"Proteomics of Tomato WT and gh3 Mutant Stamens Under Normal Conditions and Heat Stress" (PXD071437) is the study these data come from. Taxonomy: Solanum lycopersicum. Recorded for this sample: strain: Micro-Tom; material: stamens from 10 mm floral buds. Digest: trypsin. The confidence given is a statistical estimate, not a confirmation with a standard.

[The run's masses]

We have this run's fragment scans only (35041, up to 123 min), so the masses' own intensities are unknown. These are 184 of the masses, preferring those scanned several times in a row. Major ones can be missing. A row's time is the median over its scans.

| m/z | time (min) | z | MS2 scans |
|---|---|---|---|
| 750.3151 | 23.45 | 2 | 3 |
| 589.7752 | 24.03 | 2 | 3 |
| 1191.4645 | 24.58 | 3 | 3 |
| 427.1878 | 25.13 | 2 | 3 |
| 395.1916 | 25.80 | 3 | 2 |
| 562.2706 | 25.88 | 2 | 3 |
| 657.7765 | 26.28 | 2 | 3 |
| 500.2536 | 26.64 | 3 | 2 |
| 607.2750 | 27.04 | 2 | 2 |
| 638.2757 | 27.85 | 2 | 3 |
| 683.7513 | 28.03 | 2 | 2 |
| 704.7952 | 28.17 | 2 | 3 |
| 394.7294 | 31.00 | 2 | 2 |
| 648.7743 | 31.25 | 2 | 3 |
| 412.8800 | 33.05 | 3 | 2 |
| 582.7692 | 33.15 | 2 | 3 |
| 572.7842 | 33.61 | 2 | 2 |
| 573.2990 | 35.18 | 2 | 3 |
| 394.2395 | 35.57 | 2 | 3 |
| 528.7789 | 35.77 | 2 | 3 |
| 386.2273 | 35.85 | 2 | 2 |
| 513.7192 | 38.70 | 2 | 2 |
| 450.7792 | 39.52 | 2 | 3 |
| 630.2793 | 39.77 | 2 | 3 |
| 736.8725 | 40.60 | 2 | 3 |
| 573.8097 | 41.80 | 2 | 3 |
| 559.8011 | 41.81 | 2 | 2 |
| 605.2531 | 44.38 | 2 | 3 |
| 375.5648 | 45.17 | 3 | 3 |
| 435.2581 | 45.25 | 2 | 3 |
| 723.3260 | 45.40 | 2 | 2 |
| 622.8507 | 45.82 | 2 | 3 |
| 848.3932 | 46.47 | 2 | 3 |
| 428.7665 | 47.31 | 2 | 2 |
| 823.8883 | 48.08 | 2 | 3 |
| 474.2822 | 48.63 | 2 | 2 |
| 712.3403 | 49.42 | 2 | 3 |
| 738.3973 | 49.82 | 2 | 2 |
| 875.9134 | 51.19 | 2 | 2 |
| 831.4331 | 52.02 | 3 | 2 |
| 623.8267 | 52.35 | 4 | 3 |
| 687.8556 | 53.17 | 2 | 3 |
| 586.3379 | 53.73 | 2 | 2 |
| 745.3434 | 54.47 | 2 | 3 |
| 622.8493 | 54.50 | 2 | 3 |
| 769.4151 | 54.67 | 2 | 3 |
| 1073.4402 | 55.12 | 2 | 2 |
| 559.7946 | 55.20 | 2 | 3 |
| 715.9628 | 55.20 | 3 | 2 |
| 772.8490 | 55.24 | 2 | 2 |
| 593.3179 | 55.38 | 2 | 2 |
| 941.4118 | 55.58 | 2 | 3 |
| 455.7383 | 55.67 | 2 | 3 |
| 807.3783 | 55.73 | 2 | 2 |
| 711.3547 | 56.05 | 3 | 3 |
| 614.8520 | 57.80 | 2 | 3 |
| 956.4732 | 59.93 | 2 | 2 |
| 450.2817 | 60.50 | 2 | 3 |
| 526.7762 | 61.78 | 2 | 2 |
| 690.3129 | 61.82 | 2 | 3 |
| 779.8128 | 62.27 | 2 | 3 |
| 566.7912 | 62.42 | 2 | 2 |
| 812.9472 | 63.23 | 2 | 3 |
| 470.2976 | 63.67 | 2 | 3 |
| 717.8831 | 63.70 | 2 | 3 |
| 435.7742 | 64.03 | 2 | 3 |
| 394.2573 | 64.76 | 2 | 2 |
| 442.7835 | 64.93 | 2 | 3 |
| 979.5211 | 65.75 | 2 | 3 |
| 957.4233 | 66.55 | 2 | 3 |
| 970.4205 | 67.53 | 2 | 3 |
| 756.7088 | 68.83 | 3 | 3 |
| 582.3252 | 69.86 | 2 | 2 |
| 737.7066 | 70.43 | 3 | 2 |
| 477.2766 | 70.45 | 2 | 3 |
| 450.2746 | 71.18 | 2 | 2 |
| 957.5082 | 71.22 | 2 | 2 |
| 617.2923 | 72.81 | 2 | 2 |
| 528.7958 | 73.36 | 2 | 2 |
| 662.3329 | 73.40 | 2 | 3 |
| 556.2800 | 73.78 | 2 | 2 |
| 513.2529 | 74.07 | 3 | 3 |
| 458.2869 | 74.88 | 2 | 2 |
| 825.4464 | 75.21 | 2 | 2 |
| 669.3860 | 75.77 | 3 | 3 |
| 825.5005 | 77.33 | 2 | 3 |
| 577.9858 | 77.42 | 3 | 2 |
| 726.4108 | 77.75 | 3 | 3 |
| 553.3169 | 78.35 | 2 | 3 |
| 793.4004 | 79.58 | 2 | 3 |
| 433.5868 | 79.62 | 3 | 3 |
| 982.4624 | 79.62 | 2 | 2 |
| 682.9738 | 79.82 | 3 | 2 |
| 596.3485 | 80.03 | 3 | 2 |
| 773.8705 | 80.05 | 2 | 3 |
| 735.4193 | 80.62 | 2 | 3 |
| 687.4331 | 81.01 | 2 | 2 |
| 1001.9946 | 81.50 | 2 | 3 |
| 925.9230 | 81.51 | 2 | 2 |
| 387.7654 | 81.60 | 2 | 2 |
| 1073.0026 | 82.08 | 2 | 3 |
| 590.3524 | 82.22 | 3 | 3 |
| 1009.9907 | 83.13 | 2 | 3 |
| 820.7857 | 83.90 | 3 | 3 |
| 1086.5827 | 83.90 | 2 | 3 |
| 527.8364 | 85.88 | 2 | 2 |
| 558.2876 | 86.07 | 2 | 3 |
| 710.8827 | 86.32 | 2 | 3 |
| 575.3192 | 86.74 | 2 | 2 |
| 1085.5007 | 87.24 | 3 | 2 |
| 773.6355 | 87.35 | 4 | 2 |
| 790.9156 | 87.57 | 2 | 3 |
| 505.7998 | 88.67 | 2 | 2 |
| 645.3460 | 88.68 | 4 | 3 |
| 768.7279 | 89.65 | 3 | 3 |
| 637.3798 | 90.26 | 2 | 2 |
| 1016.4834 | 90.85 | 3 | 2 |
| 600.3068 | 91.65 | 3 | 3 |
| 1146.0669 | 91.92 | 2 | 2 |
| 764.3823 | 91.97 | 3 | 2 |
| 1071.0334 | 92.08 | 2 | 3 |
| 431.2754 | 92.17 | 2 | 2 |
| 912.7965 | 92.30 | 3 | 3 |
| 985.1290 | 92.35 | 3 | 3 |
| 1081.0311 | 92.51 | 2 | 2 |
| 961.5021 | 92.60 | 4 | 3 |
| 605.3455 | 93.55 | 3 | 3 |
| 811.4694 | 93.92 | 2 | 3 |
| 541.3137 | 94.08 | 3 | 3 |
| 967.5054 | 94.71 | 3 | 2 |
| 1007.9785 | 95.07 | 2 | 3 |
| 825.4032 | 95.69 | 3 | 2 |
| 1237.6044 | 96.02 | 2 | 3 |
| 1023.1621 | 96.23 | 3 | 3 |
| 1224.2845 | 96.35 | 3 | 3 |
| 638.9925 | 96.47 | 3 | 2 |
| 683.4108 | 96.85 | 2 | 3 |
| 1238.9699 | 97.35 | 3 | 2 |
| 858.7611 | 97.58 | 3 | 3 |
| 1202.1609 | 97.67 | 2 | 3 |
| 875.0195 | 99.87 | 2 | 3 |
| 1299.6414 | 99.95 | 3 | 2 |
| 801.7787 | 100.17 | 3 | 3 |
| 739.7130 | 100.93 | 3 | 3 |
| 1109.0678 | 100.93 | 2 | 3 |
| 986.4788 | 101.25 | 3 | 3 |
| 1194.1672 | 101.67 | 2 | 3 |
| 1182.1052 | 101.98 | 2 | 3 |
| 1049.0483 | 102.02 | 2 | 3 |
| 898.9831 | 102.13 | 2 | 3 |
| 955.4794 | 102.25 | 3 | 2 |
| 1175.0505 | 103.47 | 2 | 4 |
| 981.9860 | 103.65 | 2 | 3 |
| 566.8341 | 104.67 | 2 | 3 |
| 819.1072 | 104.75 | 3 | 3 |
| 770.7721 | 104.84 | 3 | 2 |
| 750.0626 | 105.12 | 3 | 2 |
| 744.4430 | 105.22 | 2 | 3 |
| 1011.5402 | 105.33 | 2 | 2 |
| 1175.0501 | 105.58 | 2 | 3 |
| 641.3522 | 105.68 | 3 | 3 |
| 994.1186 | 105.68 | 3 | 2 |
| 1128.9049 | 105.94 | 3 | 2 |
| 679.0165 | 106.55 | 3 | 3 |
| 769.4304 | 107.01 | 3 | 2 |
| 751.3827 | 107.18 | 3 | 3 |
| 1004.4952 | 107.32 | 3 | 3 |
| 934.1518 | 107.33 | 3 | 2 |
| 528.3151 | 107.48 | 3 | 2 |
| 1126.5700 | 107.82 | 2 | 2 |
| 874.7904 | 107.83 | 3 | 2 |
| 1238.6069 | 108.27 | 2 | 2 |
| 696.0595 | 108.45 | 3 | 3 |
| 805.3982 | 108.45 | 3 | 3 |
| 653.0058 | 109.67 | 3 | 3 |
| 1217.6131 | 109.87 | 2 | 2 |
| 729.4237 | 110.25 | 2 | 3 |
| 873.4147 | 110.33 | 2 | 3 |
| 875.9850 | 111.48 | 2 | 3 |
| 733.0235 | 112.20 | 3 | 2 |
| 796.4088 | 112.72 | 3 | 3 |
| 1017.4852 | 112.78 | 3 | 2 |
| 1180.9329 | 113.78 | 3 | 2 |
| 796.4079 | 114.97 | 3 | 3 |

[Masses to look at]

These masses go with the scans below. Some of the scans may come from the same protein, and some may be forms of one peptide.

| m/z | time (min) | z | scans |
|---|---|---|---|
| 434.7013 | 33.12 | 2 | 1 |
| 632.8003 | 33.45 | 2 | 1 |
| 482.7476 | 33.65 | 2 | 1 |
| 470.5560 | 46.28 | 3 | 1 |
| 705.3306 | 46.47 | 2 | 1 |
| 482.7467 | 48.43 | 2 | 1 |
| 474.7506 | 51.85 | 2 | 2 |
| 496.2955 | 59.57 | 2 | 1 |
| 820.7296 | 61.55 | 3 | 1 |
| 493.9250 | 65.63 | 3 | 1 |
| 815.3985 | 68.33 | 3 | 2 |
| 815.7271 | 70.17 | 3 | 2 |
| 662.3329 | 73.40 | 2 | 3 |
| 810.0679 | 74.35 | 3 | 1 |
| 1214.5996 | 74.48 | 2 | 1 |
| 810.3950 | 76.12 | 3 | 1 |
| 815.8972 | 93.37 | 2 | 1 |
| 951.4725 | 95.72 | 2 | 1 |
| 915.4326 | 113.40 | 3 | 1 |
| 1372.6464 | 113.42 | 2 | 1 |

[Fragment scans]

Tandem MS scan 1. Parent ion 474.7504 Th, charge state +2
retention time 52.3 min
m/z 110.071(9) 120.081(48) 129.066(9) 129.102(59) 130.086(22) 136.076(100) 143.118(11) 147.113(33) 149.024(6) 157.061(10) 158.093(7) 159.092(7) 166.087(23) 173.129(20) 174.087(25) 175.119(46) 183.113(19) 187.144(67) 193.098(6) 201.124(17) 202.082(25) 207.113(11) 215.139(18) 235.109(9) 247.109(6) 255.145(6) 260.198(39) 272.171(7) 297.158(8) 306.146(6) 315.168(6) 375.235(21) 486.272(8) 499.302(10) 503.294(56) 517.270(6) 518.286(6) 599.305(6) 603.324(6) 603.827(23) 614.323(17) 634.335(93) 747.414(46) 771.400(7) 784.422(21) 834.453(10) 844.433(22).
Top hit: NSLMQSLR - 99%
Annotated peaks: 158.09 -> y1-NH3, 174.09 -> a2, 175.12 -> y1, 202.08 -> b2, 297.16 -> b3-H2O, 315.17 -> b3, 375.24 -> y3, 486.27 -> y4-NH3, 503.29 -> y4, 634.34 -> y5, 747.41 -> y6, 834.45 -> y7

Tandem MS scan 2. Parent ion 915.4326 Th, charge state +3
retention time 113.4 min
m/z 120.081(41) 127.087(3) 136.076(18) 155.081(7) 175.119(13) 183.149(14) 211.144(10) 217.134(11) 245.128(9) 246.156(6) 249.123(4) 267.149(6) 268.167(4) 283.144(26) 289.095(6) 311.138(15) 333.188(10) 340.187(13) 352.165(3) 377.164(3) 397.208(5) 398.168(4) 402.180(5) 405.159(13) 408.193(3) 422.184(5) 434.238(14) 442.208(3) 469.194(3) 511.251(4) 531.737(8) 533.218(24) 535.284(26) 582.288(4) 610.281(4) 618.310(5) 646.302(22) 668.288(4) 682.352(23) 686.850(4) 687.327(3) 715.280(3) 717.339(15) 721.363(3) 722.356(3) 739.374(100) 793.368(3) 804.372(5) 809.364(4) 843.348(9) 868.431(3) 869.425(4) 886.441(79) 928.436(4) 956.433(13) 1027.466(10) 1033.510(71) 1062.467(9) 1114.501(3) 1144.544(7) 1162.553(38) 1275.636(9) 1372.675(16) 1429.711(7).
Top hit: YFPFC[+57.0215]QIASSNGPLEFFGFTTSAR - 99%
Annotated peaks: 120.08 -> immonium F, 127.09 -> GP-CO internal, 136.08 -> immonium Y, 155.08 -> GP internal, 175.12 -> y1, 183.15 -> PL-CO internal, 211.14 -> PL internal, 217.13 -> FP-CO internal, 245.13 -> FP internal, 246.16 -> y2, 249.12 -> FT internal, 268.17 -> GPL internal, 283.14 -> a2, 289.10 -> C[+57.0215]Q internal, 311.14 -> b2, 333.19 -> y3, 340.19 -> PLE internal, 352.17 -> FFG internal, 397.21 -> GPLE internal, 402.18 -> C[+57.0215]QI internal, 405.16 -> PFC[+57.0215] internal, 408.19 -> b3, 434.24 -> y4, 533.22 -> PFC[+57.0215]Q internal, 535.28 -> y5, 646.30 -> PFC[+57.0215]QI internal, 682.35 -> y6, 686.85 -> y12++, 717.34 -> PFC[+57.0215]QIA internal, 721.36 -> y7-H2O, 739.37 -> y7, 843.35 -> b6, 868.43 -> y8-H2O, 886.44 -> y8, 928.44 -> a7, 956.43 -> b7, 1027.47 -> b8, 1033.51 -> y9, 1114.50 -> b9, 1144.54 -> y10-H2O, 1162.55 -> y10, 1275.64 -> y11, 1429.71 -> y13

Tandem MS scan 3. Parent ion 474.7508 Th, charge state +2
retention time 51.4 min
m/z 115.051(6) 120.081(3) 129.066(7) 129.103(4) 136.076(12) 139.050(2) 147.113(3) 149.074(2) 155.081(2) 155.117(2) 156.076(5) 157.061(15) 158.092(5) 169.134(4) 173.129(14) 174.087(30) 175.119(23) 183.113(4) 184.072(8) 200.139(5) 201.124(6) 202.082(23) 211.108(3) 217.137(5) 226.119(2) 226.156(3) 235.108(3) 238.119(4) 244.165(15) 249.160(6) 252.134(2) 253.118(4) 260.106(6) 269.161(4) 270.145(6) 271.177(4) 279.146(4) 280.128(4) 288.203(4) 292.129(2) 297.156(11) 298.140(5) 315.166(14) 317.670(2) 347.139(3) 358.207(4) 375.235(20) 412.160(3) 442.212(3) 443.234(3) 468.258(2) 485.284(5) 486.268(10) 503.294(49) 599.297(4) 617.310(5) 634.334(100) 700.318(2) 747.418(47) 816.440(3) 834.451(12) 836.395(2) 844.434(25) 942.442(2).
Same precursor as scan 1. The peaks in common include scan 1's b2, b3, y1, y3, y4, y5, y6 and y7.
Top hit: NSLMQSLR - 99%
Annotated peaks: 158.09 -> y1-NH3, 173.13 -> SL-CO internal, 174.09 -> a2, 175.12 -> y1, 183.11 -> SL-H2O internal, 184.07 -> b2-H2O, 201.12 -> SL internal, 202.08 -> b2, 260.11 -> MQ internal, 271.18 -> y2-NH3, 288.20 -> y2, 297.16 -> b3-H2O, 298.14 -> b3-NH3, 315.17 -> b3, 317.67 -> y5++, 347.14 -> MQS internal, 358.21 -> y3-NH3, 375.24 -> y3, 485.28 -> y4-H2O, 486.27 -> y4-NH3, 503.29 -> y4, 617.31 -> y5-NH3, 634.33 -> y5, 747.42 -> y6, 816.44 -> y7-H2O, 834.45 -> y7

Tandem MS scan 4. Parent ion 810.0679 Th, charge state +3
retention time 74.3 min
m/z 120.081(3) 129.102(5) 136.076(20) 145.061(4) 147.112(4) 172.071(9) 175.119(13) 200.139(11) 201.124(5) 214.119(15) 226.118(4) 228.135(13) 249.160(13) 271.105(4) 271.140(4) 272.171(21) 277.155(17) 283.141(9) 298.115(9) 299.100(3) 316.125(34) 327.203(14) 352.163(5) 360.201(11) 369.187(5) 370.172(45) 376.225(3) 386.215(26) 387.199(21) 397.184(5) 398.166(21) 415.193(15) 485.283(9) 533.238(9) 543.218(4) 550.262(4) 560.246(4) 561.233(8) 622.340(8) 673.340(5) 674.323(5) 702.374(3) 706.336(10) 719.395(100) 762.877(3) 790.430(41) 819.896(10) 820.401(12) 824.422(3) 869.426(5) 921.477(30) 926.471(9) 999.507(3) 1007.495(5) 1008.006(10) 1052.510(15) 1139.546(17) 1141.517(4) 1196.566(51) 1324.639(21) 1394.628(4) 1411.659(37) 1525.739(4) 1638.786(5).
Top hit: SGNGVYLVNLSQGSMMAPHVNPR - 99%
Annotated peaks: 136.08 -> immonium Y, 145.06 -> b2, 172.07 -> GN internal, 175.12 -> y1, 200.14 -> NL-CO internal, 201.12 -> LS internal, 214.12 -> VN internal, 228.14 -> NL internal, 249.16 -> YL-CO internal, 271.14 -> NGV internal, 272.17 -> y2, 277.16 -> YL internal, 298.12 -> b4-H2O, 299.10 -> b4-NH3, 316.13 -> b4, 327.20 -> LVN internal, 360.20 -> y6++, 369.19 -> y3-NH3, 376.23 -> VYL internal, 386.22 -> y3, 387.20 -> a5, 397.18 -> b5-H2O, 398.17 -> b5-NH3, 415.19 -> b5, 485.28 -> y4, 560.25 -> b6-H2O, 561.23 -> b6-NH3, 622.34 -> y5, 702.37 -> y6-NH3, 706.34 -> y13++, 719.40 -> y6, 762.88 -> y14++, 790.43 -> y7, 819.90 -> y15++, 820.40 -> y15++ 13C, 869.43 -> y16++, 921.48 -> y8, 1007.50 -> y18++, 1052.51 -> y9, 1139.55 -> y10, 1196.57 -> y11, 1324.64 -> y12, 1394.63 -> y13-NH3, 1411.66 -> y13

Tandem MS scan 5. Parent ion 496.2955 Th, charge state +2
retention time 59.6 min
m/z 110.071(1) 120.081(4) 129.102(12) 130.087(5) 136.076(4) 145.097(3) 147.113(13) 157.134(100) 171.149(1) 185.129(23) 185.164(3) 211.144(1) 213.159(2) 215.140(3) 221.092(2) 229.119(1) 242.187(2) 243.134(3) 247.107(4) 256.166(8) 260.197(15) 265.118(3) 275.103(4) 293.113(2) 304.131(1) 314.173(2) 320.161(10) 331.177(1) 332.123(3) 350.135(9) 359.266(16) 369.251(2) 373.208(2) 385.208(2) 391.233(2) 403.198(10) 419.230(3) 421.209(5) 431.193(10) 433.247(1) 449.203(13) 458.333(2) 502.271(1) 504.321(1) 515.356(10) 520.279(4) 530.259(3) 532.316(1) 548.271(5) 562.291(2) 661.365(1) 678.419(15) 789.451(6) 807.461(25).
Top hit: AIEYGVVLK - 99%
Annotated peaks: 129.10 -> y1-H2O, 130.09 -> y1-NH3, 136.08 -> immonium Y, 147.11 -> y1, 157.13 -> a2, 185.13 -> b2, 185.16 -> VL-CO internal, 213.16 -> VL internal, 215.14 -> IE-CO internal, 221.09 -> YG internal, 242.19 -> y2-H2O, 243.13 -> IE internal, 256.17 -> GVV internal, 260.20 -> y2, 265.12 -> EY-CO internal, 275.10 -> EY-H2O internal, 293.11 -> EY internal, 314.17 -> b3, 320.16 -> YGV internal, 332.12 -> EYG-H2O internal, 350.14 -> EYG internal, 359.27 -> y3, 369.25 -> GVVL internal, 419.23 -> YGVV internal, 449.20 -> EYGV internal, 458.33 -> y4, 515.36 -> y5, 678.42 -> y6, 789.45 -> y7-H2O, 807.46 -> y7

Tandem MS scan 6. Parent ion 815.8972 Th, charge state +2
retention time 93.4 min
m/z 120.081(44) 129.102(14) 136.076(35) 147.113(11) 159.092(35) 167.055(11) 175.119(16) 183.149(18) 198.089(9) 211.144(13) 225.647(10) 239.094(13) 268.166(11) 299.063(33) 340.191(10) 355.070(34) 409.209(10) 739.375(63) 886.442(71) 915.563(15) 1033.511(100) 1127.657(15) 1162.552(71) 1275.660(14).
Compared with scan 2, this peptide measures about 1113.50 Da lighter. Recurring here: that scan's y1, y7, y8, y9 and y10.
Top hit: SNGPLEFFGFTTSAR - 90%
Annotated peaks: 120.08 -> immonium F, 175.12 -> y1, 183.15 -> PL-CO internal, 211.14 -> PL internal, 268.17 -> GPL internal, 739.38 -> y7, 886.44 -> y8, 1033.51 -> y9, 1162.55 -> y10

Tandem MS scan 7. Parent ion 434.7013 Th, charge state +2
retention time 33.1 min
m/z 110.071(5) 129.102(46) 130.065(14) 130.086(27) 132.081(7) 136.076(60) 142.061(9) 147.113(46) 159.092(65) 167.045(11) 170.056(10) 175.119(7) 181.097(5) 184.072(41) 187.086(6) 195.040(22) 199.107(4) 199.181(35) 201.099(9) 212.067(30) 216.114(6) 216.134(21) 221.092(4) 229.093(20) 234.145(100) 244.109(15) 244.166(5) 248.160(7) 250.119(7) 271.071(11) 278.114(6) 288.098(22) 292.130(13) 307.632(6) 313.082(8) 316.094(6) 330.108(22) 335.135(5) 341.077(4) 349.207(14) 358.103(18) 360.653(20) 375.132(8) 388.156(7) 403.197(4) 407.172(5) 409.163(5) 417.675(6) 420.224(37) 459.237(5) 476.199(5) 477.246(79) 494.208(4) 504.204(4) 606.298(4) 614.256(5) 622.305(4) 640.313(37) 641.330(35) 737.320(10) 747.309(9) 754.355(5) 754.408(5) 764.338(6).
Top hit: NNYGWSK - 99%
Annotated peaks: 129.10 -> y1-H2O, 130.09 -> y1-NH3, 136.08 -> immonium Y, 147.11 -> y1, 159.09 -> immonium W, 201.10 -> a2, 212.07 -> b2-NH3, 216.11 -> GW-CO internal, 216.13 -> y2-H2O, 221.09 -> YG internal, 229.09 -> b2, 234.15 -> y2, 244.11 -> GW internal, 250.12 -> NY-CO internal, 278.11 -> NY internal, 335.14 -> NYG internal, 375.13 -> b3-NH3, 403.20 -> y3-NH3, 407.17 -> YGW internal, 420.22 -> y3, 459.24 -> y4-H2O, 477.25 -> y4, 640.31 -> y5, 737.32 -> y6-NH3, 754.36 -> y6

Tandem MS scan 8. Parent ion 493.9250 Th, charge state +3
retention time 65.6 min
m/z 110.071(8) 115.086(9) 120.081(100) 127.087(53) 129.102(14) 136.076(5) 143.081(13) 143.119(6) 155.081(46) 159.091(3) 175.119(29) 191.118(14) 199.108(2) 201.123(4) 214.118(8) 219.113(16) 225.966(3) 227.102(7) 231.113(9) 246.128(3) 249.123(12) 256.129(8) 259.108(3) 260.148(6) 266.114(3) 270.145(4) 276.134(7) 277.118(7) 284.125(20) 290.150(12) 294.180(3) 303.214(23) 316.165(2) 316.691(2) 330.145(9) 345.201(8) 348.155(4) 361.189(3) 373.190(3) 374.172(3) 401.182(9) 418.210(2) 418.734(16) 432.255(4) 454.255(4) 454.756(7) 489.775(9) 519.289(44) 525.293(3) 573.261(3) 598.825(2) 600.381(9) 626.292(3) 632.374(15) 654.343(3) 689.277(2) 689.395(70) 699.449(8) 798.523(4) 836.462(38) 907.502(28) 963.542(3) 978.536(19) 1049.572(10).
Top hit: GPEFAAAFGISEKR - 99%
Annotated peaks: 115.09 -> AA-CO internal, 120.08 -> immonium F, 127.09 -> a2, 143.08 -> AA internal, 155.08 -> b2, 175.12 -> y1, 191.12 -> FA-CO internal, 199.11 -> PE-CO internal, 201.12 -> IS internal, 214.12 -> AAA internal, 219.11 -> FA internal, 227.10 -> PE internal, 249.12 -> EF-CO internal, 256.13 -> a3, 259.11 -> EF-H2O internal, 260.15 -> y4++, 266.11 -> b3-H2O, 276.13 -> AFG internal, 277.12 -> EF internal, 284.13 -> b3, 290.15 -> FAA internal, 303.21 -> y2, 316.69 -> y5++, 330.15 -> EFA-H2O internal, 345.20 -> y6++, 348.16 -> EFA internal, 361.19 -> FAAA internal, 374.17 -> PEF internal, 418.73 -> y7++, 432.26 -> y3, 454.26 -> y8++, 489.78 -> y9++, 519.29 -> y4, 525.29 -> y10++, 573.26 -> b6, 598.83 -> y11++, 626.29 -> b7-H2O, 632.37 -> y5, 654.34 -> y12-H2O++, 689.40 -> y6, 836.46 -> y7, 907.50 -> y8, 978.54 -> y9, 1049.57 -> y10

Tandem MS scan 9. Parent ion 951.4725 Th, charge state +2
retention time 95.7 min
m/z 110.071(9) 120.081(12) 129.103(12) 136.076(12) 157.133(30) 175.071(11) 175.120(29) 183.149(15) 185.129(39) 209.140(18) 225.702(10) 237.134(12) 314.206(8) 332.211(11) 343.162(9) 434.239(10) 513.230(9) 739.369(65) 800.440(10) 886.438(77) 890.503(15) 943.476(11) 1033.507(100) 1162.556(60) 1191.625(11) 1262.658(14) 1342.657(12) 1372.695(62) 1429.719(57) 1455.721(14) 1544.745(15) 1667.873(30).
Against scan 6, this peptide measures about 271.15 Da heavier. Shared peaks include that scan's y1, y7, y8, y9 and y10.
Top hit: IASSNGPLEFFGFTTSAR - 99%
Annotated peaks: 120.08 -> immonium F, 157.13 -> a2, 175.07 -> SS internal, 175.12 -> y1, 185.13 -> b2, 434.24 -> y4, 513.23 -> b6-NH3, 739.37 -> y7, 886.44 -> y8, 1033.51 -> y9, 1162.56 -> y10, 1372.70 -> y12, 1429.72 -> y13

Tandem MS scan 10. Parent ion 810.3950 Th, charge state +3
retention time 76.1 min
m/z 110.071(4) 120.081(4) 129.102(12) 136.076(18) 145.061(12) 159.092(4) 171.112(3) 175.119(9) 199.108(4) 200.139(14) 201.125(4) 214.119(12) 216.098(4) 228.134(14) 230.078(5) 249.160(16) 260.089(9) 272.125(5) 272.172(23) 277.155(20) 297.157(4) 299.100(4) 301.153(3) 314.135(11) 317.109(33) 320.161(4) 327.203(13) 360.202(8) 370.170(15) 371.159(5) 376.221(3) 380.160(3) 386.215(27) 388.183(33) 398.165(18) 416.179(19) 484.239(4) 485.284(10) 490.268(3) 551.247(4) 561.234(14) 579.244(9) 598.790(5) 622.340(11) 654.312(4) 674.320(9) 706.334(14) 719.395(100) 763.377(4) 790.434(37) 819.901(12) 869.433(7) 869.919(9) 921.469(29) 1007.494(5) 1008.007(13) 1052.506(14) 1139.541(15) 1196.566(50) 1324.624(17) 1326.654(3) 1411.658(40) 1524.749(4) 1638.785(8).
Relative to scan 4, this peptide measures about 0.98 Da heavier. The peaks in common include scan 4's y10, y11, y12, y13, y13++, y15++, y16++ and y18++. Moved by the same mass: scan 4's b4 to 317.11, b5 to 416.18.
Top hit: SGN[+0.9840]GVYLVNLSQGSMMAPHVNPR - 98%
Annotated peaks: 110.07 -> immonium H, 136.08 -> immonium Y, 145.06 -> b2, 175.12 -> y1, 200.14 -> NL-CO internal, 201.13 -> LS internal, 214.12 -> VN internal, 216.10 -> SQ internal, 228.13 -> NL internal, 230.08 -> GN[+0.9840]G internal, 249.16 -> YL-CO internal, 260.09 -> b3, 272.13 -> N[+0.9840]GV internal, 272.17 -> y2, 277.16 -> YL internal, 299.10 -> b4-H2O, 317.11 -> b4, 320.16 -> GVY internal, 327.20 -> LVN internal, 360.20 -> y6++, 376.22 -> VYL internal, 386.22 -> y3, 388.18 -> a5, 398.17 -> b5-H2O, 416.18 -> b5, 485.28 -> y4, 490.27 -> YLVN internal, 551.25 -> a6, 561.23 -> b6-H2O, 579.24 -> b6, 598.79 -> y11++, 622.34 -> y5, 654.31 -> y12-NH3++, 674.32 -> b7-H2O, 706.33 -> y13++, 719.40 -> y6, 790.43 -> y7, 819.90 -> y15++, 869.43 -> y16++, 921.47 -> y8, 1007.49 -> y18++, 1052.51 -> y9, 1139.54 -> y10, 1196.57 -> y11, 1324.62 -> y12, 1411.66 -> y13, 1524.75 -> y14, 1638.79 -> y15

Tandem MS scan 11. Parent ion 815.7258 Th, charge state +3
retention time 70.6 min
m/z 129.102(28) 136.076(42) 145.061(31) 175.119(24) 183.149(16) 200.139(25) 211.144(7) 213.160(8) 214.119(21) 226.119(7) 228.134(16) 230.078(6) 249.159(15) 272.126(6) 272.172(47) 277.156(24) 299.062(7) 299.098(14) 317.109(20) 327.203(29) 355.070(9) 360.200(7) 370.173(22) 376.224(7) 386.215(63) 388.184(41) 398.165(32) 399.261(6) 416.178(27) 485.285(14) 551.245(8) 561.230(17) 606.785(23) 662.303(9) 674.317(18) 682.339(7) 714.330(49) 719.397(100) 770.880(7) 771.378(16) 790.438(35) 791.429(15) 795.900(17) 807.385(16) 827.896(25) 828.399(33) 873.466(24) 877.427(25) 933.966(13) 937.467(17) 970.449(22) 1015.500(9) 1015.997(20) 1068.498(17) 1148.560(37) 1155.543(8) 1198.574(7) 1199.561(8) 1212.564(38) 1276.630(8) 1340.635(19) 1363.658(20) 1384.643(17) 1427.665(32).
Relative to scan 10, the neutral mass is about 15.99 Da heavier. Recurring here: scan 10's b5, y1, y2, y3, y4, y6, y6++ and y7. Moved by the same mass, divided by the ion's charge: scan 10's y8 to 937.47, y9 to 1068.50, y10 to 1155.54, y11 to 1212.56, y11++ to 606.79.
Top hit: SGN[+0.9840]GVYLVNLSQGSMM[+15.9949]APHVNPR - 90%
Annotated peaks: 136.08 -> immonium Y, 145.06 -> b2, 175.12 -> y1, 200.14 -> NL-CO internal, 213.16 -> LV internal, 214.12 -> VN internal, 228.13 -> NL internal, 230.08 -> GN[+0.9840]G internal, 249.16 -> YL-CO internal, 272.13 -> N[+0.9840]GV internal, 272.17 -> y2, 277.16 -> YL internal, 299.10 -> b4-H2O, 317.11 -> b4, 327.20 -> LVN internal, 360.20 -> y6++, 376.22 -> VYL internal, 386.22 -> y3, 388.18 -> a5, 398.17 -> b5-H2O, 416.18 -> b5, 485.29 -> y4, 561.23 -> b6-H2O, 606.79 -> y11++, 662.30 -> y12-NH3++, 674.32 -> b7-H2O, 714.33 -> y13++, 719.40 -> y6, 770.88 -> y14++, 790.44 -> y7, 795.90 -> y15-CH4SO++, 827.90 -> y15++, 828.40 -> y15++ 13C, 873.47 -> y8-CH4SO, 877.43 -> y16++, 933.97 -> y17++, 937.47 -> y8, 1015.50 -> y18++, 1016.00 -> y18++ 13C, 1068.50 -> y9, 1148.56 -> y11-CH4SO, 1155.54 -> y10, 1212.56 -> y11, 1276.63 -> y12-CH4SO, 1363.66 -> y13-CH4SO, 1427.67 -> y13

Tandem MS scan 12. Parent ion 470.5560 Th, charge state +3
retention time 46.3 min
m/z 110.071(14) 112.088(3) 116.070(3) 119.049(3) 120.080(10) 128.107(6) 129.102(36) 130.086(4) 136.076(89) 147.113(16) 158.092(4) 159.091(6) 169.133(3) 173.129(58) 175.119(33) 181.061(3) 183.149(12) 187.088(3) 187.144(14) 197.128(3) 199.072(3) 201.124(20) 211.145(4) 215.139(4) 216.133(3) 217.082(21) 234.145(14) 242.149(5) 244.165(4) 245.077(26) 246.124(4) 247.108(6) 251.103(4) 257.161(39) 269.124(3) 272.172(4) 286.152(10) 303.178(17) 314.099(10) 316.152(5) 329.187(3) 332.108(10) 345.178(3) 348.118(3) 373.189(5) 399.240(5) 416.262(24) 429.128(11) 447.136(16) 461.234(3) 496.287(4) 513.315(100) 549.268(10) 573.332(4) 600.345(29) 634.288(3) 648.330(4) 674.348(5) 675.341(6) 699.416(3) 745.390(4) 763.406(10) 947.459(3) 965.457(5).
Top hit: TVDESDYSPLQR - 99%
Annotated peaks: 112.09 -> immonium R-NH3, 136.08 -> immonium Y, 158.09 -> y1-NH3, 173.13 -> a2, 175.12 -> y1, 183.15 -> PL-CO internal, 199.07 -> ES-H2O internal, 201.12 -> b2, 211.15 -> PL internal, 217.08 -> ES internal, 242.15 -> LQ internal, 245.08 -> DE internal, 251.10 -> YS internal, 257.16 -> y4++, 286.15 -> y2-NH3, 303.18 -> y2, 314.10 -> DES-H2O internal, 316.15 -> b3, 332.11 -> DES internal, 399.24 -> y3-NH3, 416.26 -> y3, 447.14 -> DESD internal, 496.29 -> y4-NH3, 513.32 -> y4, 600.35 -> y5, 745.39 -> y6-H2O, 763.41 -> y6, 947.46 -> y8-H2O, 965.46 -> y8

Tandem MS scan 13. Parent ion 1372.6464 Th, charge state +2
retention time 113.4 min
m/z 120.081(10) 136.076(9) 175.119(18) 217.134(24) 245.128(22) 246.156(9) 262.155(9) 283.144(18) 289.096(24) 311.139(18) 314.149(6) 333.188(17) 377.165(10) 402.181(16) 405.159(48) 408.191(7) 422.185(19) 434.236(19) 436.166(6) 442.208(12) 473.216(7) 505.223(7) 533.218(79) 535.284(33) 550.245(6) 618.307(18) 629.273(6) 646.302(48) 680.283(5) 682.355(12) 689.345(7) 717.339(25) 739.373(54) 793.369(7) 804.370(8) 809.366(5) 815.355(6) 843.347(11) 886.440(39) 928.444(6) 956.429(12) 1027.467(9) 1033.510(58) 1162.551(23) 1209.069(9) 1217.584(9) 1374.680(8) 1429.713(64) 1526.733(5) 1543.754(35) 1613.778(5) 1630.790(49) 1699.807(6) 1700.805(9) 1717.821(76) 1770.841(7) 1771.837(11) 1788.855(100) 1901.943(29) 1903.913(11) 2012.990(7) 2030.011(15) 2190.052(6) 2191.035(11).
Same neutral mass as scan 2, at another charge and at about the same time. The peaks in common include that scan's y4, y5, y6, y7, y8, y9, y10 and y13.
Top hit: YFPFC[+57.0215]QIASSNGPLEFFGFTTSAR - 99%
Annotated peaks: 120.08 -> immonium F, 136.08 -> immonium Y, 175.12 -> y1, 217.13 -> FP-CO internal, 245.13 -> FP internal, 246.16 -> y2, 283.14 -> a2, 289.10 -> C[+57.0215]Q internal, 311.14 -> b2, 333.19 -> y3, 402.18 -> C[+57.0215]QI internal, 405.16 -> PFC[+57.0215] internal, 408.19 -> b3, 434.24 -> y4, 436.17 -> FC[+57.0215]Q internal, 473.22 -> C[+57.0215]QIA internal, 533.22 -> PFC[+57.0215]Q internal, 535.28 -> y5, 646.30 -> PFC[+57.0215]QI internal, 682.36 -> y6, 717.34 -> PFC[+57.0215]QIA internal, 739.37 -> y7, 815.36 -> a6, 843.35 -> b6, 886.44 -> y8, 928.44 -> a7, 956.43 -> b7, 1027.47 -> b8, 1033.51 -> y9, 1162.55 -> y10, 1209.07 -> y22-NH3++, 1217.58 -> y22++, 1429.71 -> y13, 1526.73 -> y14-NH3, 1543.75 -> y14, 1630.79 -> y15, 1699.81 -> y16-H2O, 1700.81 -> y16-NH3, 1717.82 -> y16, 1770.84 -> y17-H2O, 1771.84 -> y17-NH3, 1788.86 -> y17, 1901.94 -> y18, 2012.99 -> y19-NH3, 2030.01 -> y19

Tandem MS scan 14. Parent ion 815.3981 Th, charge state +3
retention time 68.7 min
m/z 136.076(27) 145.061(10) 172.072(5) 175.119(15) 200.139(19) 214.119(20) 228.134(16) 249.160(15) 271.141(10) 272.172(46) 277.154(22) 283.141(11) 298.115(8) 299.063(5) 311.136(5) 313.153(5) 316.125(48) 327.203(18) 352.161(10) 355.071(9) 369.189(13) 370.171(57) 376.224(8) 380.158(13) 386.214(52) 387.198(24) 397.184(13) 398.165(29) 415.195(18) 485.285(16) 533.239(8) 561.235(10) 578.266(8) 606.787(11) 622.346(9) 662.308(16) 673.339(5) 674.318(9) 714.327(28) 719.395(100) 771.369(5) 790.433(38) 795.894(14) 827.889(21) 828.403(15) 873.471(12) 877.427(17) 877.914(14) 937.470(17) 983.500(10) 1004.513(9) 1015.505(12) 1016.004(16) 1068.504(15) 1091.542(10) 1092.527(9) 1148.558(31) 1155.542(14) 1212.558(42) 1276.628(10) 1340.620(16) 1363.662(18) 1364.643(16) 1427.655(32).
Against scan 11, this peptide measures about 0.98 Da lighter. Shared peaks include that scan's y10, y11, y11++, y13, y13++, y15++, y16++ and y18++. Shifted by that mass: scan 11's b4 to 316.13, b5 to 415.20.
Top hit: SGNGVYLVNLSQGSMM[+15.9949]APHVNPR - 98%
Annotated peaks: 136.08 -> immonium Y, 145.06 -> b2, 172.07 -> GN internal, 175.12 -> y1, 200.14 -> NL-CO internal, 214.12 -> VN internal, 228.13 -> NL internal, 249.16 -> YL-CO internal, 271.14 -> NGV internal, 272.17 -> y2, 277.15 -> YL internal, 298.12 -> b4-H2O, 316.13 -> b4, 327.20 -> LVN internal, 369.19 -> y3-NH3, 376.22 -> VYL internal, 386.21 -> y3, 387.20 -> a5, 397.18 -> b5-H2O, 398.17 -> b5-NH3, 415.20 -> b5, 485.29 -> y4, 561.24 -> b6-NH3, 578.27 -> b6, 606.79 -> y11++, 622.35 -> y5, 662.31 -> y12-NH3++, 673.34 -> b7-H2O, 674.32 -> b7-NH3, 714.33 -> y13++, 719.40 -> y6, 790.43 -> y7, 795.89 -> y15-CH4SO++, 827.89 -> y15++, 873.47 -> y8-CH4SO, 877.43 -> y16++, 937.47 -> y8, 983.50 -> y18-CH4SO++, 1004.51 -> y9-CH4SO, 1015.51 -> y18++, 1016.00 -> y18++ 13C, 1068.50 -> y9, 1091.54 -> y10-CH4SO, 1148.56 -> y11-CH4SO, 1155.54 -> y10, 1212.56 -> y11, 1276.63 -> y12-CH4SO, 1340.62 -> y12, 1363.66 -> y13-CH4SO, 1427.66 -> y13

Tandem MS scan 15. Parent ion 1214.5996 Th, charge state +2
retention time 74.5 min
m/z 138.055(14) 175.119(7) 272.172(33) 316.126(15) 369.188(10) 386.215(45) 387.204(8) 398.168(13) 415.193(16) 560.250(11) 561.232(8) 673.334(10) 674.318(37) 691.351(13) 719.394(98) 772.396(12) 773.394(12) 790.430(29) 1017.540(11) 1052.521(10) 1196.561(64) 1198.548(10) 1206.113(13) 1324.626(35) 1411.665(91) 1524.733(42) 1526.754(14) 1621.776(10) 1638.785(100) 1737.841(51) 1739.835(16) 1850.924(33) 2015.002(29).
The same neutral mass as scan 4, at another charge and at about the same time. Recurring here: that scan's y2, y3, y6, y7, y9, y11, y12 and y13.
Top hit: SGNGVYLVNLSQGSMMAPHVNPR - 99%
Annotated peaks: 175.12 -> y1, 272.17 -> y2, 316.13 -> b4, 369.19 -> y3-NH3, 386.22 -> y3, 398.17 -> b5-NH3, 415.19 -> b5, 560.25 -> b6-H2O, 561.23 -> b6-NH3, 673.33 -> b7-H2O, 674.32 -> b7-NH3, 691.35 -> b7, 719.39 -> y6, 772.40 -> b8-H2O, 773.39 -> b8-NH3, 790.43 -> y7, 1017.54 -> b10, 1052.52 -> y9, 1196.56 -> y11, 1324.63 -> y12, 1411.67 -> y13, 1524.73 -> y14, 1621.78 -> y15-NH3, 1638.79 -> b16, 1737.84 -> y16, 1850.92 -> y17

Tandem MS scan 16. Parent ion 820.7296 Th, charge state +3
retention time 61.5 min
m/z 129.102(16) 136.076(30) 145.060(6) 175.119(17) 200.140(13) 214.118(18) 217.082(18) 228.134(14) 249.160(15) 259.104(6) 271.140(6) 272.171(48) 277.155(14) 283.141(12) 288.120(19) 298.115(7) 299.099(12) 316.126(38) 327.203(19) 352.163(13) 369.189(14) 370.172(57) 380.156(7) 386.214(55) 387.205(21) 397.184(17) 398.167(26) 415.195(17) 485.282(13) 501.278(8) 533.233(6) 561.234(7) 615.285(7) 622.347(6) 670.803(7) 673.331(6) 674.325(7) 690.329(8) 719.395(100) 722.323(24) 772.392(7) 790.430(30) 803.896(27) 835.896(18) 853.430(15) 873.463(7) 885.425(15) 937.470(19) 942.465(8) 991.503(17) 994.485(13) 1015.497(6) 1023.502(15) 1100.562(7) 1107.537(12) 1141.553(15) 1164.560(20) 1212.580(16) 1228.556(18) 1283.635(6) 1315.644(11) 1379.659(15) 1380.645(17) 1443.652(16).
Against scan 14, this peptide measures about 15.99 Da heavier. The peaks in common include that scan's y1, y2, y3, y4, y5, y6, y7 and y8. Shifted by that mass, divided by the ion's charge: that scan's y11 to 1228.56, y13 to 1443.65, y13++ to 722.32, y15++ to 835.90, y16++ to 885.43.
Top hit: SGNGVYLVNLSQGSM[+15.9949]M[+15.9949]APHVNPR - 99%
Annotated peaks: 136.08 -> immonium Y, 145.06 -> b2, 175.12 -> y1, 200.14 -> NL-CO internal, 214.12 -> VN internal, 228.13 -> NL internal, 249.16 -> YL-CO internal, 259.10 -> b3, 271.14 -> NGV internal, 272.17 -> y2, 277.16 -> YL internal, 298.12 -> b4-H2O, 299.10 -> b4-NH3, 316.13 -> b4, 327.20 -> LVN internal, 369.19 -> y3-NH3, 386.21 -> y3, 387.21 -> y7-NH3++, 397.18 -> b5-H2O, 398.17 -> b5-NH3, 415.20 -> b5, 485.28 -> y4, 561.23 -> b6-NH3, 622.35 -> y5, 673.33 -> b7-H2O, 690.33 -> y13-CH4SO++, 719.40 -> y6, 722.32 -> y13++, 772.39 -> b8-H2O, 790.43 -> y7, 803.90 -> y15-CH4SO++, 835.90 -> y15++, 853.43 -> y16-CH4SO++, 873.46 -> y8-CH4SO, 885.43 -> y16++, 937.47 -> y8, 991.50 -> y18-CH4SO++, 1023.50 -> y18++, 1107.54 -> y10-CH4SO, 1164.56 -> y11-CH4SO, 1228.56 -> y11, 1443.65 -> y13

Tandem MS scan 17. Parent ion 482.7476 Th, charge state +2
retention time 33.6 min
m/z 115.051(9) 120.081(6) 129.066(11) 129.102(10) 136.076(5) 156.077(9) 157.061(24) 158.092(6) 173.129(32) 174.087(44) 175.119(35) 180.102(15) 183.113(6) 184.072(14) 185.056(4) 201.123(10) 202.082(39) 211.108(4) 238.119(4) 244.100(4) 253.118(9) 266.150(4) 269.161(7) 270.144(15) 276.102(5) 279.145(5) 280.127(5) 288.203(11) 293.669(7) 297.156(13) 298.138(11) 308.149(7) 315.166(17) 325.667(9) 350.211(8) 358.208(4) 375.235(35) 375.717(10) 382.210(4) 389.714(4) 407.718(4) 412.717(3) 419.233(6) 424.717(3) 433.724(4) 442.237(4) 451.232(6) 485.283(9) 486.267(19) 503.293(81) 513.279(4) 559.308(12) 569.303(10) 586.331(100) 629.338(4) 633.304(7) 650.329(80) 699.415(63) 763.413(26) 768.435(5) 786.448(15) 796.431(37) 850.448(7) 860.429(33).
Compared with scan 3, this peptide measures about 15.99 Da heavier. Recurring here: that scan's b2, b3, y1, y2, y3 and y4. Shifted by that mass, divided by the ion's charge: that scan's y5 to 650.33, y5++ to 325.67, y6 to 763.41, y7 to 850.45.
Top hit: NSLM[+15.9949]QSLR - 99%
Annotated peaks: 158.09 -> y1-NH3, 173.13 -> SL-CO internal, 174.09 -> a2, 175.12 -> y1, 183.11 -> SL-H2O internal, 184.07 -> b2-H2O, 185.06 -> b2-NH3, 201.12 -> SL internal, 202.08 -> b2, 276.10 -> M[+15.9949]Q internal, 288.20 -> y2, 293.67 -> y5-CH4SO++, 297.16 -> b3-H2O, 298.14 -> b3-NH3, 315.17 -> b3, 325.67 -> y5++, 350.21 -> y6-CH4SO++, 358.21 -> y3-NH3, 375.24 -> y3, 382.21 -> y6++, 485.28 -> y4-H2O, 486.27 -> y4-NH3, 503.29 -> y4, 586.33 -> y5-CH4SO, 633.30 -> y5-NH3, 650.33 -> y5, 699.42 -> y6-CH4SO, 763.41 -> y6, 786.45 -> y7-CH4SO, 850.45 -> y7

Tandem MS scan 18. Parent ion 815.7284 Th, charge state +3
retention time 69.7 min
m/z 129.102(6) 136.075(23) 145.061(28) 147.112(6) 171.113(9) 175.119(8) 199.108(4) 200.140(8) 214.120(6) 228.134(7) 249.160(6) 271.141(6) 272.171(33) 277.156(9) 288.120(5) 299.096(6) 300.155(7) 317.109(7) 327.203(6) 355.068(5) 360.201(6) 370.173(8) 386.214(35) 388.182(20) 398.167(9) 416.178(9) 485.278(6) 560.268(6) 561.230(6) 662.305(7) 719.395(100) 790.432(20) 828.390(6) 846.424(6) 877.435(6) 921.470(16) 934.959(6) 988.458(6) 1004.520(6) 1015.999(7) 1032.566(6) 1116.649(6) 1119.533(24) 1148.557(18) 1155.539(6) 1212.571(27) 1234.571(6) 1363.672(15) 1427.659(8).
The same precursor as scan 11. A modification may sit on another residue here, which would move the fragments between the two sites. The peaks in common include that scan's y4, y6, y6++, y7, y10, y11, y13 and y16++.
Top hit: SGN[+0.9840]GVYLVNLSQGSM[+15.9949]MAPHVNPR - 90%
Annotated peaks: 136.08 -> immonium Y, 145.06 -> b2, 175.12 -> y1, 200.14 -> NL-CO internal, 214.12 -> VN internal, 228.13 -> NL internal, 249.16 -> YL-CO internal, 272.17 -> y2, 277.16 -> YL internal, 299.10 -> b4-H2O, 317.11 -> b4, 327.20 -> LVN internal, 360.20 -> y6++, 386.21 -> y3, 388.18 -> a5, 398.17 -> b5-H2O, 416.18 -> b5, 485.28 -> y4, 561.23 -> b6-H2O, 662.31 -> y12-NH3++, 719.40 -> y6, 790.43 -> y7, 877.44 -> y16++, 921.47 -> y8, 1148.56 -> y11-CH4SO, 1155.54 -> y10, 1212.57 -> y11, 1427.66 -> y13

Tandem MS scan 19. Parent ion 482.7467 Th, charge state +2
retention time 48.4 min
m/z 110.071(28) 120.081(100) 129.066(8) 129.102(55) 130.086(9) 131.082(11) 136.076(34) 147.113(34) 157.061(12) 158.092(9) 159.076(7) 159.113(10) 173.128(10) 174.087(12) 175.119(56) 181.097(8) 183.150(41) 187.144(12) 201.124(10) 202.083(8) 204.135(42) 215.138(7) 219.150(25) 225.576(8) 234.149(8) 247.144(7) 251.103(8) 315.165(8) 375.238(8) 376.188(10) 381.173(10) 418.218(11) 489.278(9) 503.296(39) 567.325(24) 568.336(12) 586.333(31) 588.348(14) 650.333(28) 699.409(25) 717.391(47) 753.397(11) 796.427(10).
Same precursor as scan 17, but 15 min later. The peaks in common include that scan's b2, b3, y1, y3, y4 and y5.
Top hit: NSLM[+15.9949]QSLR - 99%
Annotated peaks: 158.09 -> y1-NH3, 174.09 -> a2, 175.12 -> y1, 202.08 -> b2, 315.17 -> b3, 375.24 -> y3, 503.30 -> y4, 586.33 -> y5-CH4SO, 650.33 -> y5

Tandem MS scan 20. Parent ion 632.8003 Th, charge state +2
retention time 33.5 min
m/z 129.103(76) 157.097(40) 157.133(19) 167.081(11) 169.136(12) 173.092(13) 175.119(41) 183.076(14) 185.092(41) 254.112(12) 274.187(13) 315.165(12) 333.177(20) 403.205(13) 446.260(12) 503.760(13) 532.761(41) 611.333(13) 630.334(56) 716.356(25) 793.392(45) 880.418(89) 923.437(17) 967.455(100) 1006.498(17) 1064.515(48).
Top hit: EAPSSYNLNNR - 99%
Annotated peaks: 157.10 -> PS-CO internal, 167.08 -> PS-H2O internal, 173.09 -> a2, 175.12 -> y1, 183.08 -> b2-H2O, 185.09 -> PS internal, 403.21 -> y3, 532.76 -> y9++, 630.33 -> y5, 793.39 -> y6, 880.42 -> y7, 967.46 -> y8, 1064.52 -> y9

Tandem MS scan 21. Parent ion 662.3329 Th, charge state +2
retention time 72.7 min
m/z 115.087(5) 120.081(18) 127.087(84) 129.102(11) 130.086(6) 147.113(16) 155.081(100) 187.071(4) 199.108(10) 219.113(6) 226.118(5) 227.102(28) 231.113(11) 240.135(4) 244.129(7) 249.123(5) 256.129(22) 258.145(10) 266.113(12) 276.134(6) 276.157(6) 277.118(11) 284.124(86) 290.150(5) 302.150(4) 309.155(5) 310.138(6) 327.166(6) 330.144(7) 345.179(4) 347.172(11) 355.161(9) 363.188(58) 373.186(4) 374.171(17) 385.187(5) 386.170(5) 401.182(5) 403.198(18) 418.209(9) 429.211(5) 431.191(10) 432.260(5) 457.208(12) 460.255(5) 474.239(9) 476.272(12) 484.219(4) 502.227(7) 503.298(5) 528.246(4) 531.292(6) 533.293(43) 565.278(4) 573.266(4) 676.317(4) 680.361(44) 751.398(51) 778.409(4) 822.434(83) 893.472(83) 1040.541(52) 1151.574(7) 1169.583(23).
Relative to scan 8, this peptide measures about 156.10 Da lighter. The peaks in common include scan 8's b2, b3 and b6. Shifted by that mass: scan 8's y2 to 147.11 (y1 here), y3 to 276.16 (y2 here), y4 to 363.19 (y3 here), y5 to 476.27 (y4 here), y6 to 533.29 (y5 here).
Top hit: GPEFAAAFGISEK - 99%
Annotated peaks: 120.08 -> immonium F, 127.09 -> a2, 129.10 -> y1-H2O, 130.09 -> y1-NH3, 147.11 -> y1, 155.08 -> b2, 199.11 -> PE-CO internal, 219.11 -> FA internal, 227.10 -> PE internal, 249.12 -> EF-CO internal, 256.13 -> a3, 258.15 -> y2-H2O, 266.11 -> b3-H2O, 276.13 -> AFG internal, 276.16 -> y2, 277.12 -> EF internal, 284.12 -> b3, 290.15 -> FAA internal, 345.18 -> y3-H2O, 347.17 -> AAFG internal, 363.19 -> y3, 374.17 -> PEF internal, 403.20 -> a4, 431.19 -> b4, 476.27 -> y4, 484.22 -> b5-H2O, 502.23 -> b5, 533.29 -> y5, 573.27 -> b6, 680.36 -> y6, 751.40 -> y7, 822.43 -> y8, 893.47 -> y9, 1040.54 -> y10, 1151.57 -> y11-H2O, 1169.58 -> y11

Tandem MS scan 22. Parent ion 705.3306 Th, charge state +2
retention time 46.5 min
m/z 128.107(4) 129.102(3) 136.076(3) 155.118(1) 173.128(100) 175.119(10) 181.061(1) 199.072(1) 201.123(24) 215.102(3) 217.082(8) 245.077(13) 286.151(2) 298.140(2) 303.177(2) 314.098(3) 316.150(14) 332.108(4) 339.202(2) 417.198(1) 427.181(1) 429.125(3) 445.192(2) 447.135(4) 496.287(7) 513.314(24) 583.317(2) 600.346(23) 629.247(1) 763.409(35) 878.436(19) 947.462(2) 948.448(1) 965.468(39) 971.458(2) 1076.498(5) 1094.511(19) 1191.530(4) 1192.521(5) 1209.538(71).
Same neutral mass as scan 12, at another charge and at about the same time. The peaks in common include scan 12's b2, b3, y1, y2, y4, y5, y6 and y8.
Top hit: TVDESDYSPLQR - 99%
Annotated peaks: 136.08 -> immonium Y, 173.13 -> a2, 175.12 -> y1, 199.07 -> ES-H2O internal, 201.12 -> b2, 215.10 -> VD internal, 217.08 -> ES internal, 245.08 -> DE internal, 286.15 -> y2-NH3, 298.14 -> b3-H2O, 303.18 -> y2, 314.10 -> DES-H2O internal, 316.15 -> b3, 332.11 -> DES internal, 339.20 -> PLQ internal, 417.20 -> a4, 427.18 -> b4-H2O, 445.19 -> b4, 447.14 -> DESD internal, 496.29 -> y4-NH3, 513.31 -> y4, 583.32 -> y5-NH3, 600.35 -> y5, 629.25 -> b6-H2O, 763.41 -> y6, 878.44 -> y7, 947.46 -> y8-H2O, 948.45 -> y8-NH3, 965.47 -> y8, 1076.50 -> y9-H2O, 1094.51 -> y9, 1191.53 -> y10-H2O, 1192.52 -> y10-NH3, 1209.54 -> y10

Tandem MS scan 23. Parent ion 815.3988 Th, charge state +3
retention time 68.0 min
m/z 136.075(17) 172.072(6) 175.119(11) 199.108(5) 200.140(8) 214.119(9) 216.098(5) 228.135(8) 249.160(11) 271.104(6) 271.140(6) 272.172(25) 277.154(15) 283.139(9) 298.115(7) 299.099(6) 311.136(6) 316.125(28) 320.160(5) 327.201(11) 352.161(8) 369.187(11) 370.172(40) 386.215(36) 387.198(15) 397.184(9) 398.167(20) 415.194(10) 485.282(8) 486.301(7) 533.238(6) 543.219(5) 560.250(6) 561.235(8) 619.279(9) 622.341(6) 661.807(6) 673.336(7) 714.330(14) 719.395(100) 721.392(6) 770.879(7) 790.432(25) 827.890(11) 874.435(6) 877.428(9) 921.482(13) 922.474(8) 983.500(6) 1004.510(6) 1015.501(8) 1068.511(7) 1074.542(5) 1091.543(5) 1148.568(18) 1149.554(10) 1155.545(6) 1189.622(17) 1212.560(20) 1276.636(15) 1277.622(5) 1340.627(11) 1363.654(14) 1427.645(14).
Same precursor as scan 14. A modification may sit on another residue here, which would move the fragments between the two sites. Shared peaks include scan 14's y10, y11, y12, y13, y13++, y15++, y16++ and y18++.
Top hit: SGNGVYLVNLSQGSM[+15.9949]MAPHVNPR - 90% or SGNGVYLVNLSQGSMM[+15.9949]APHVNPR - 10%
Annotated peaks for the leading candidate: 136.08 -> immonium Y, 172.07 -> GN internal, 175.12 -> y1, 200.14 -> NL-CO internal, 214.12 -> VN internal, 216.10 -> SQ internal, 228.14 -> NL internal, 249.16 -> YL-CO internal, 271.14 -> NGV internal, 272.17 -> y2, 277.15 -> YL internal, 298.12 -> b4-H2O, 299.10 -> b4-NH3, 316.13 -> b4, 320.16 -> GVY internal, 327.20 -> LVN internal, 369.19 -> y3-NH3, 386.22 -> y3, 387.20 -> a5, 397.18 -> b5-H2O, 398.17 -> b5-NH3, 415.19 -> b5, 485.28 -> y4, 560.25 -> b6-H2O, 561.24 -> b6-NH3, 622.34 -> y5, 661.81 -> y12-H2O++, 673.34 -> b7-H2O, 714.33 -> y13++, 719.40 -> y6, 770.88 -> y14++, 790.43 -> y7, 827.89 -> y15++, 877.43 -> y16++, 921.48 -> y8, 983.50 -> y18-CH4SO++, 1004.51 -> y9-CH4SO, 1015.50 -> y18++, 1068.51 -> y9, 1091.54 -> y10-CH4SO, 1148.57 -> y11-CH4SO, 1155.55 -> y10, 1212.56 -> y11, 1340.63 -> y12, 1363.65 -> y13-CH4SO, 1427.65 -> y13

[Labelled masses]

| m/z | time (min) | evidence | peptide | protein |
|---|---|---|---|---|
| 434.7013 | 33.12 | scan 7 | NNYGWSK | Cupin type-1 domain-containing protein (A0A3Q7H0A9) |
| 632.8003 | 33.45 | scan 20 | EAPSSYNLNNR | Cupin type-1 domain-containing protein (A0A3Q7H0A9) |
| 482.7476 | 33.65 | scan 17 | NSLM[+15.9949]QSLR | Cupin type-1 domain-containing protein (A0A3Q7H0A9) |
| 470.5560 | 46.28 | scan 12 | TVDESDYSPLQR | Cupin type-1 domain-containing protein (A0A3Q7H0A9) |
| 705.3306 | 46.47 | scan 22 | TVDESDYSPLQR | Cupin type-1 domain-containing protein (A0A3Q7H0A9) |
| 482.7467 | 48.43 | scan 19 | NSLM[+15.9949]QSLR | Cupin type-1 domain-containing protein (A0A3Q7H0A9) |
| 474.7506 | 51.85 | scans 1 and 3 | NSLMQSLR | Cupin type-1 domain-containing protein (A0A3Q7H0A9) |
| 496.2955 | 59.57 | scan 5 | AIEYGVVLK | Cupin type-1 domain-containing protein (A0A3Q7H0A9) |
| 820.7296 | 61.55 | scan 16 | SGNGVYLVNLSQGSM[+15.9949]M[+15.9949]APHVNPR | Cupin type-1 domain-containing protein (A0A3Q7H0A9) |
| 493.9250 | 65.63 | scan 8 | GPEFAAAFGISEKR | Cupin type-1 domain-containing protein (A0A3Q7H0A9) |
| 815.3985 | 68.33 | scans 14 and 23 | SGNGVYLVNLSQGSMM[+15.9949]APHVNPR | Cupin type-1 domain-containing protein (A0A3Q7H0A9) |
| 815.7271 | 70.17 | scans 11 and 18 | SGN[+0.9840]GVYLVNLSQGSMM[+15.9949]APHVNPR | Cupin type-1 domain-containing protein (A0A3Q7H0A9) |
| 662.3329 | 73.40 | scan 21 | GPEFAAAFGISEK | Cupin type-1 domain-containing protein (A0A3Q7H0A9) |
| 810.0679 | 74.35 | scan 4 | SGNGVYLVNLSQGSMMAPHVNPR | Cupin type-1 domain-containing protein (A0A3Q7H0A9) |
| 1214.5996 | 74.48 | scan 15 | SGNGVYLVNLSQGSMMAPHVNPR | Cupin type-1 domain-containing protein (A0A3Q7H0A9) |
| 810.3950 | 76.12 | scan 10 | SGN[+0.9840]GVYLVNLSQGSMMAPHVNPR | Cupin type-1 domain-containing protein (A0A3Q7H0A9) |
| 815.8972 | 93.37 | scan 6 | SNGPLEFFGFTTSAR | Cupin type-1 domain-containing protein (A0A3Q7H0A9) |
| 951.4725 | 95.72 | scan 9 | IASSNGPLEFFGFTTSAR | Cupin type-1 domain-containing protein (A0A3Q7H0A9) |
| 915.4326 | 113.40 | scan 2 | YFPFC[+57.0215]QIASSNGPLEFFGFTTSAR | Cupin type-1 domain-containing protein (A0A3Q7H0A9) |
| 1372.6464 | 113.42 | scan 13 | YFPFC[+57.0215]QIASSNGPLEFFGFTTSAR | Cupin type-1 domain-containing protein (A0A3Q7H0A9) |

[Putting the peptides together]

- Scans 1, 2, 3, 4, 5, 6, 7, 8, 9, 10, 11, 12, 13, 14, 15, 16, 17, 18, 19, 20, 21, 22 and 23: 11 peptides of Cupin type-1 domain-containing protein (A0A3Q7H0A9). These scans cover residues 774-784, 790-840, 871-894 and 905-926 of its 956 residues.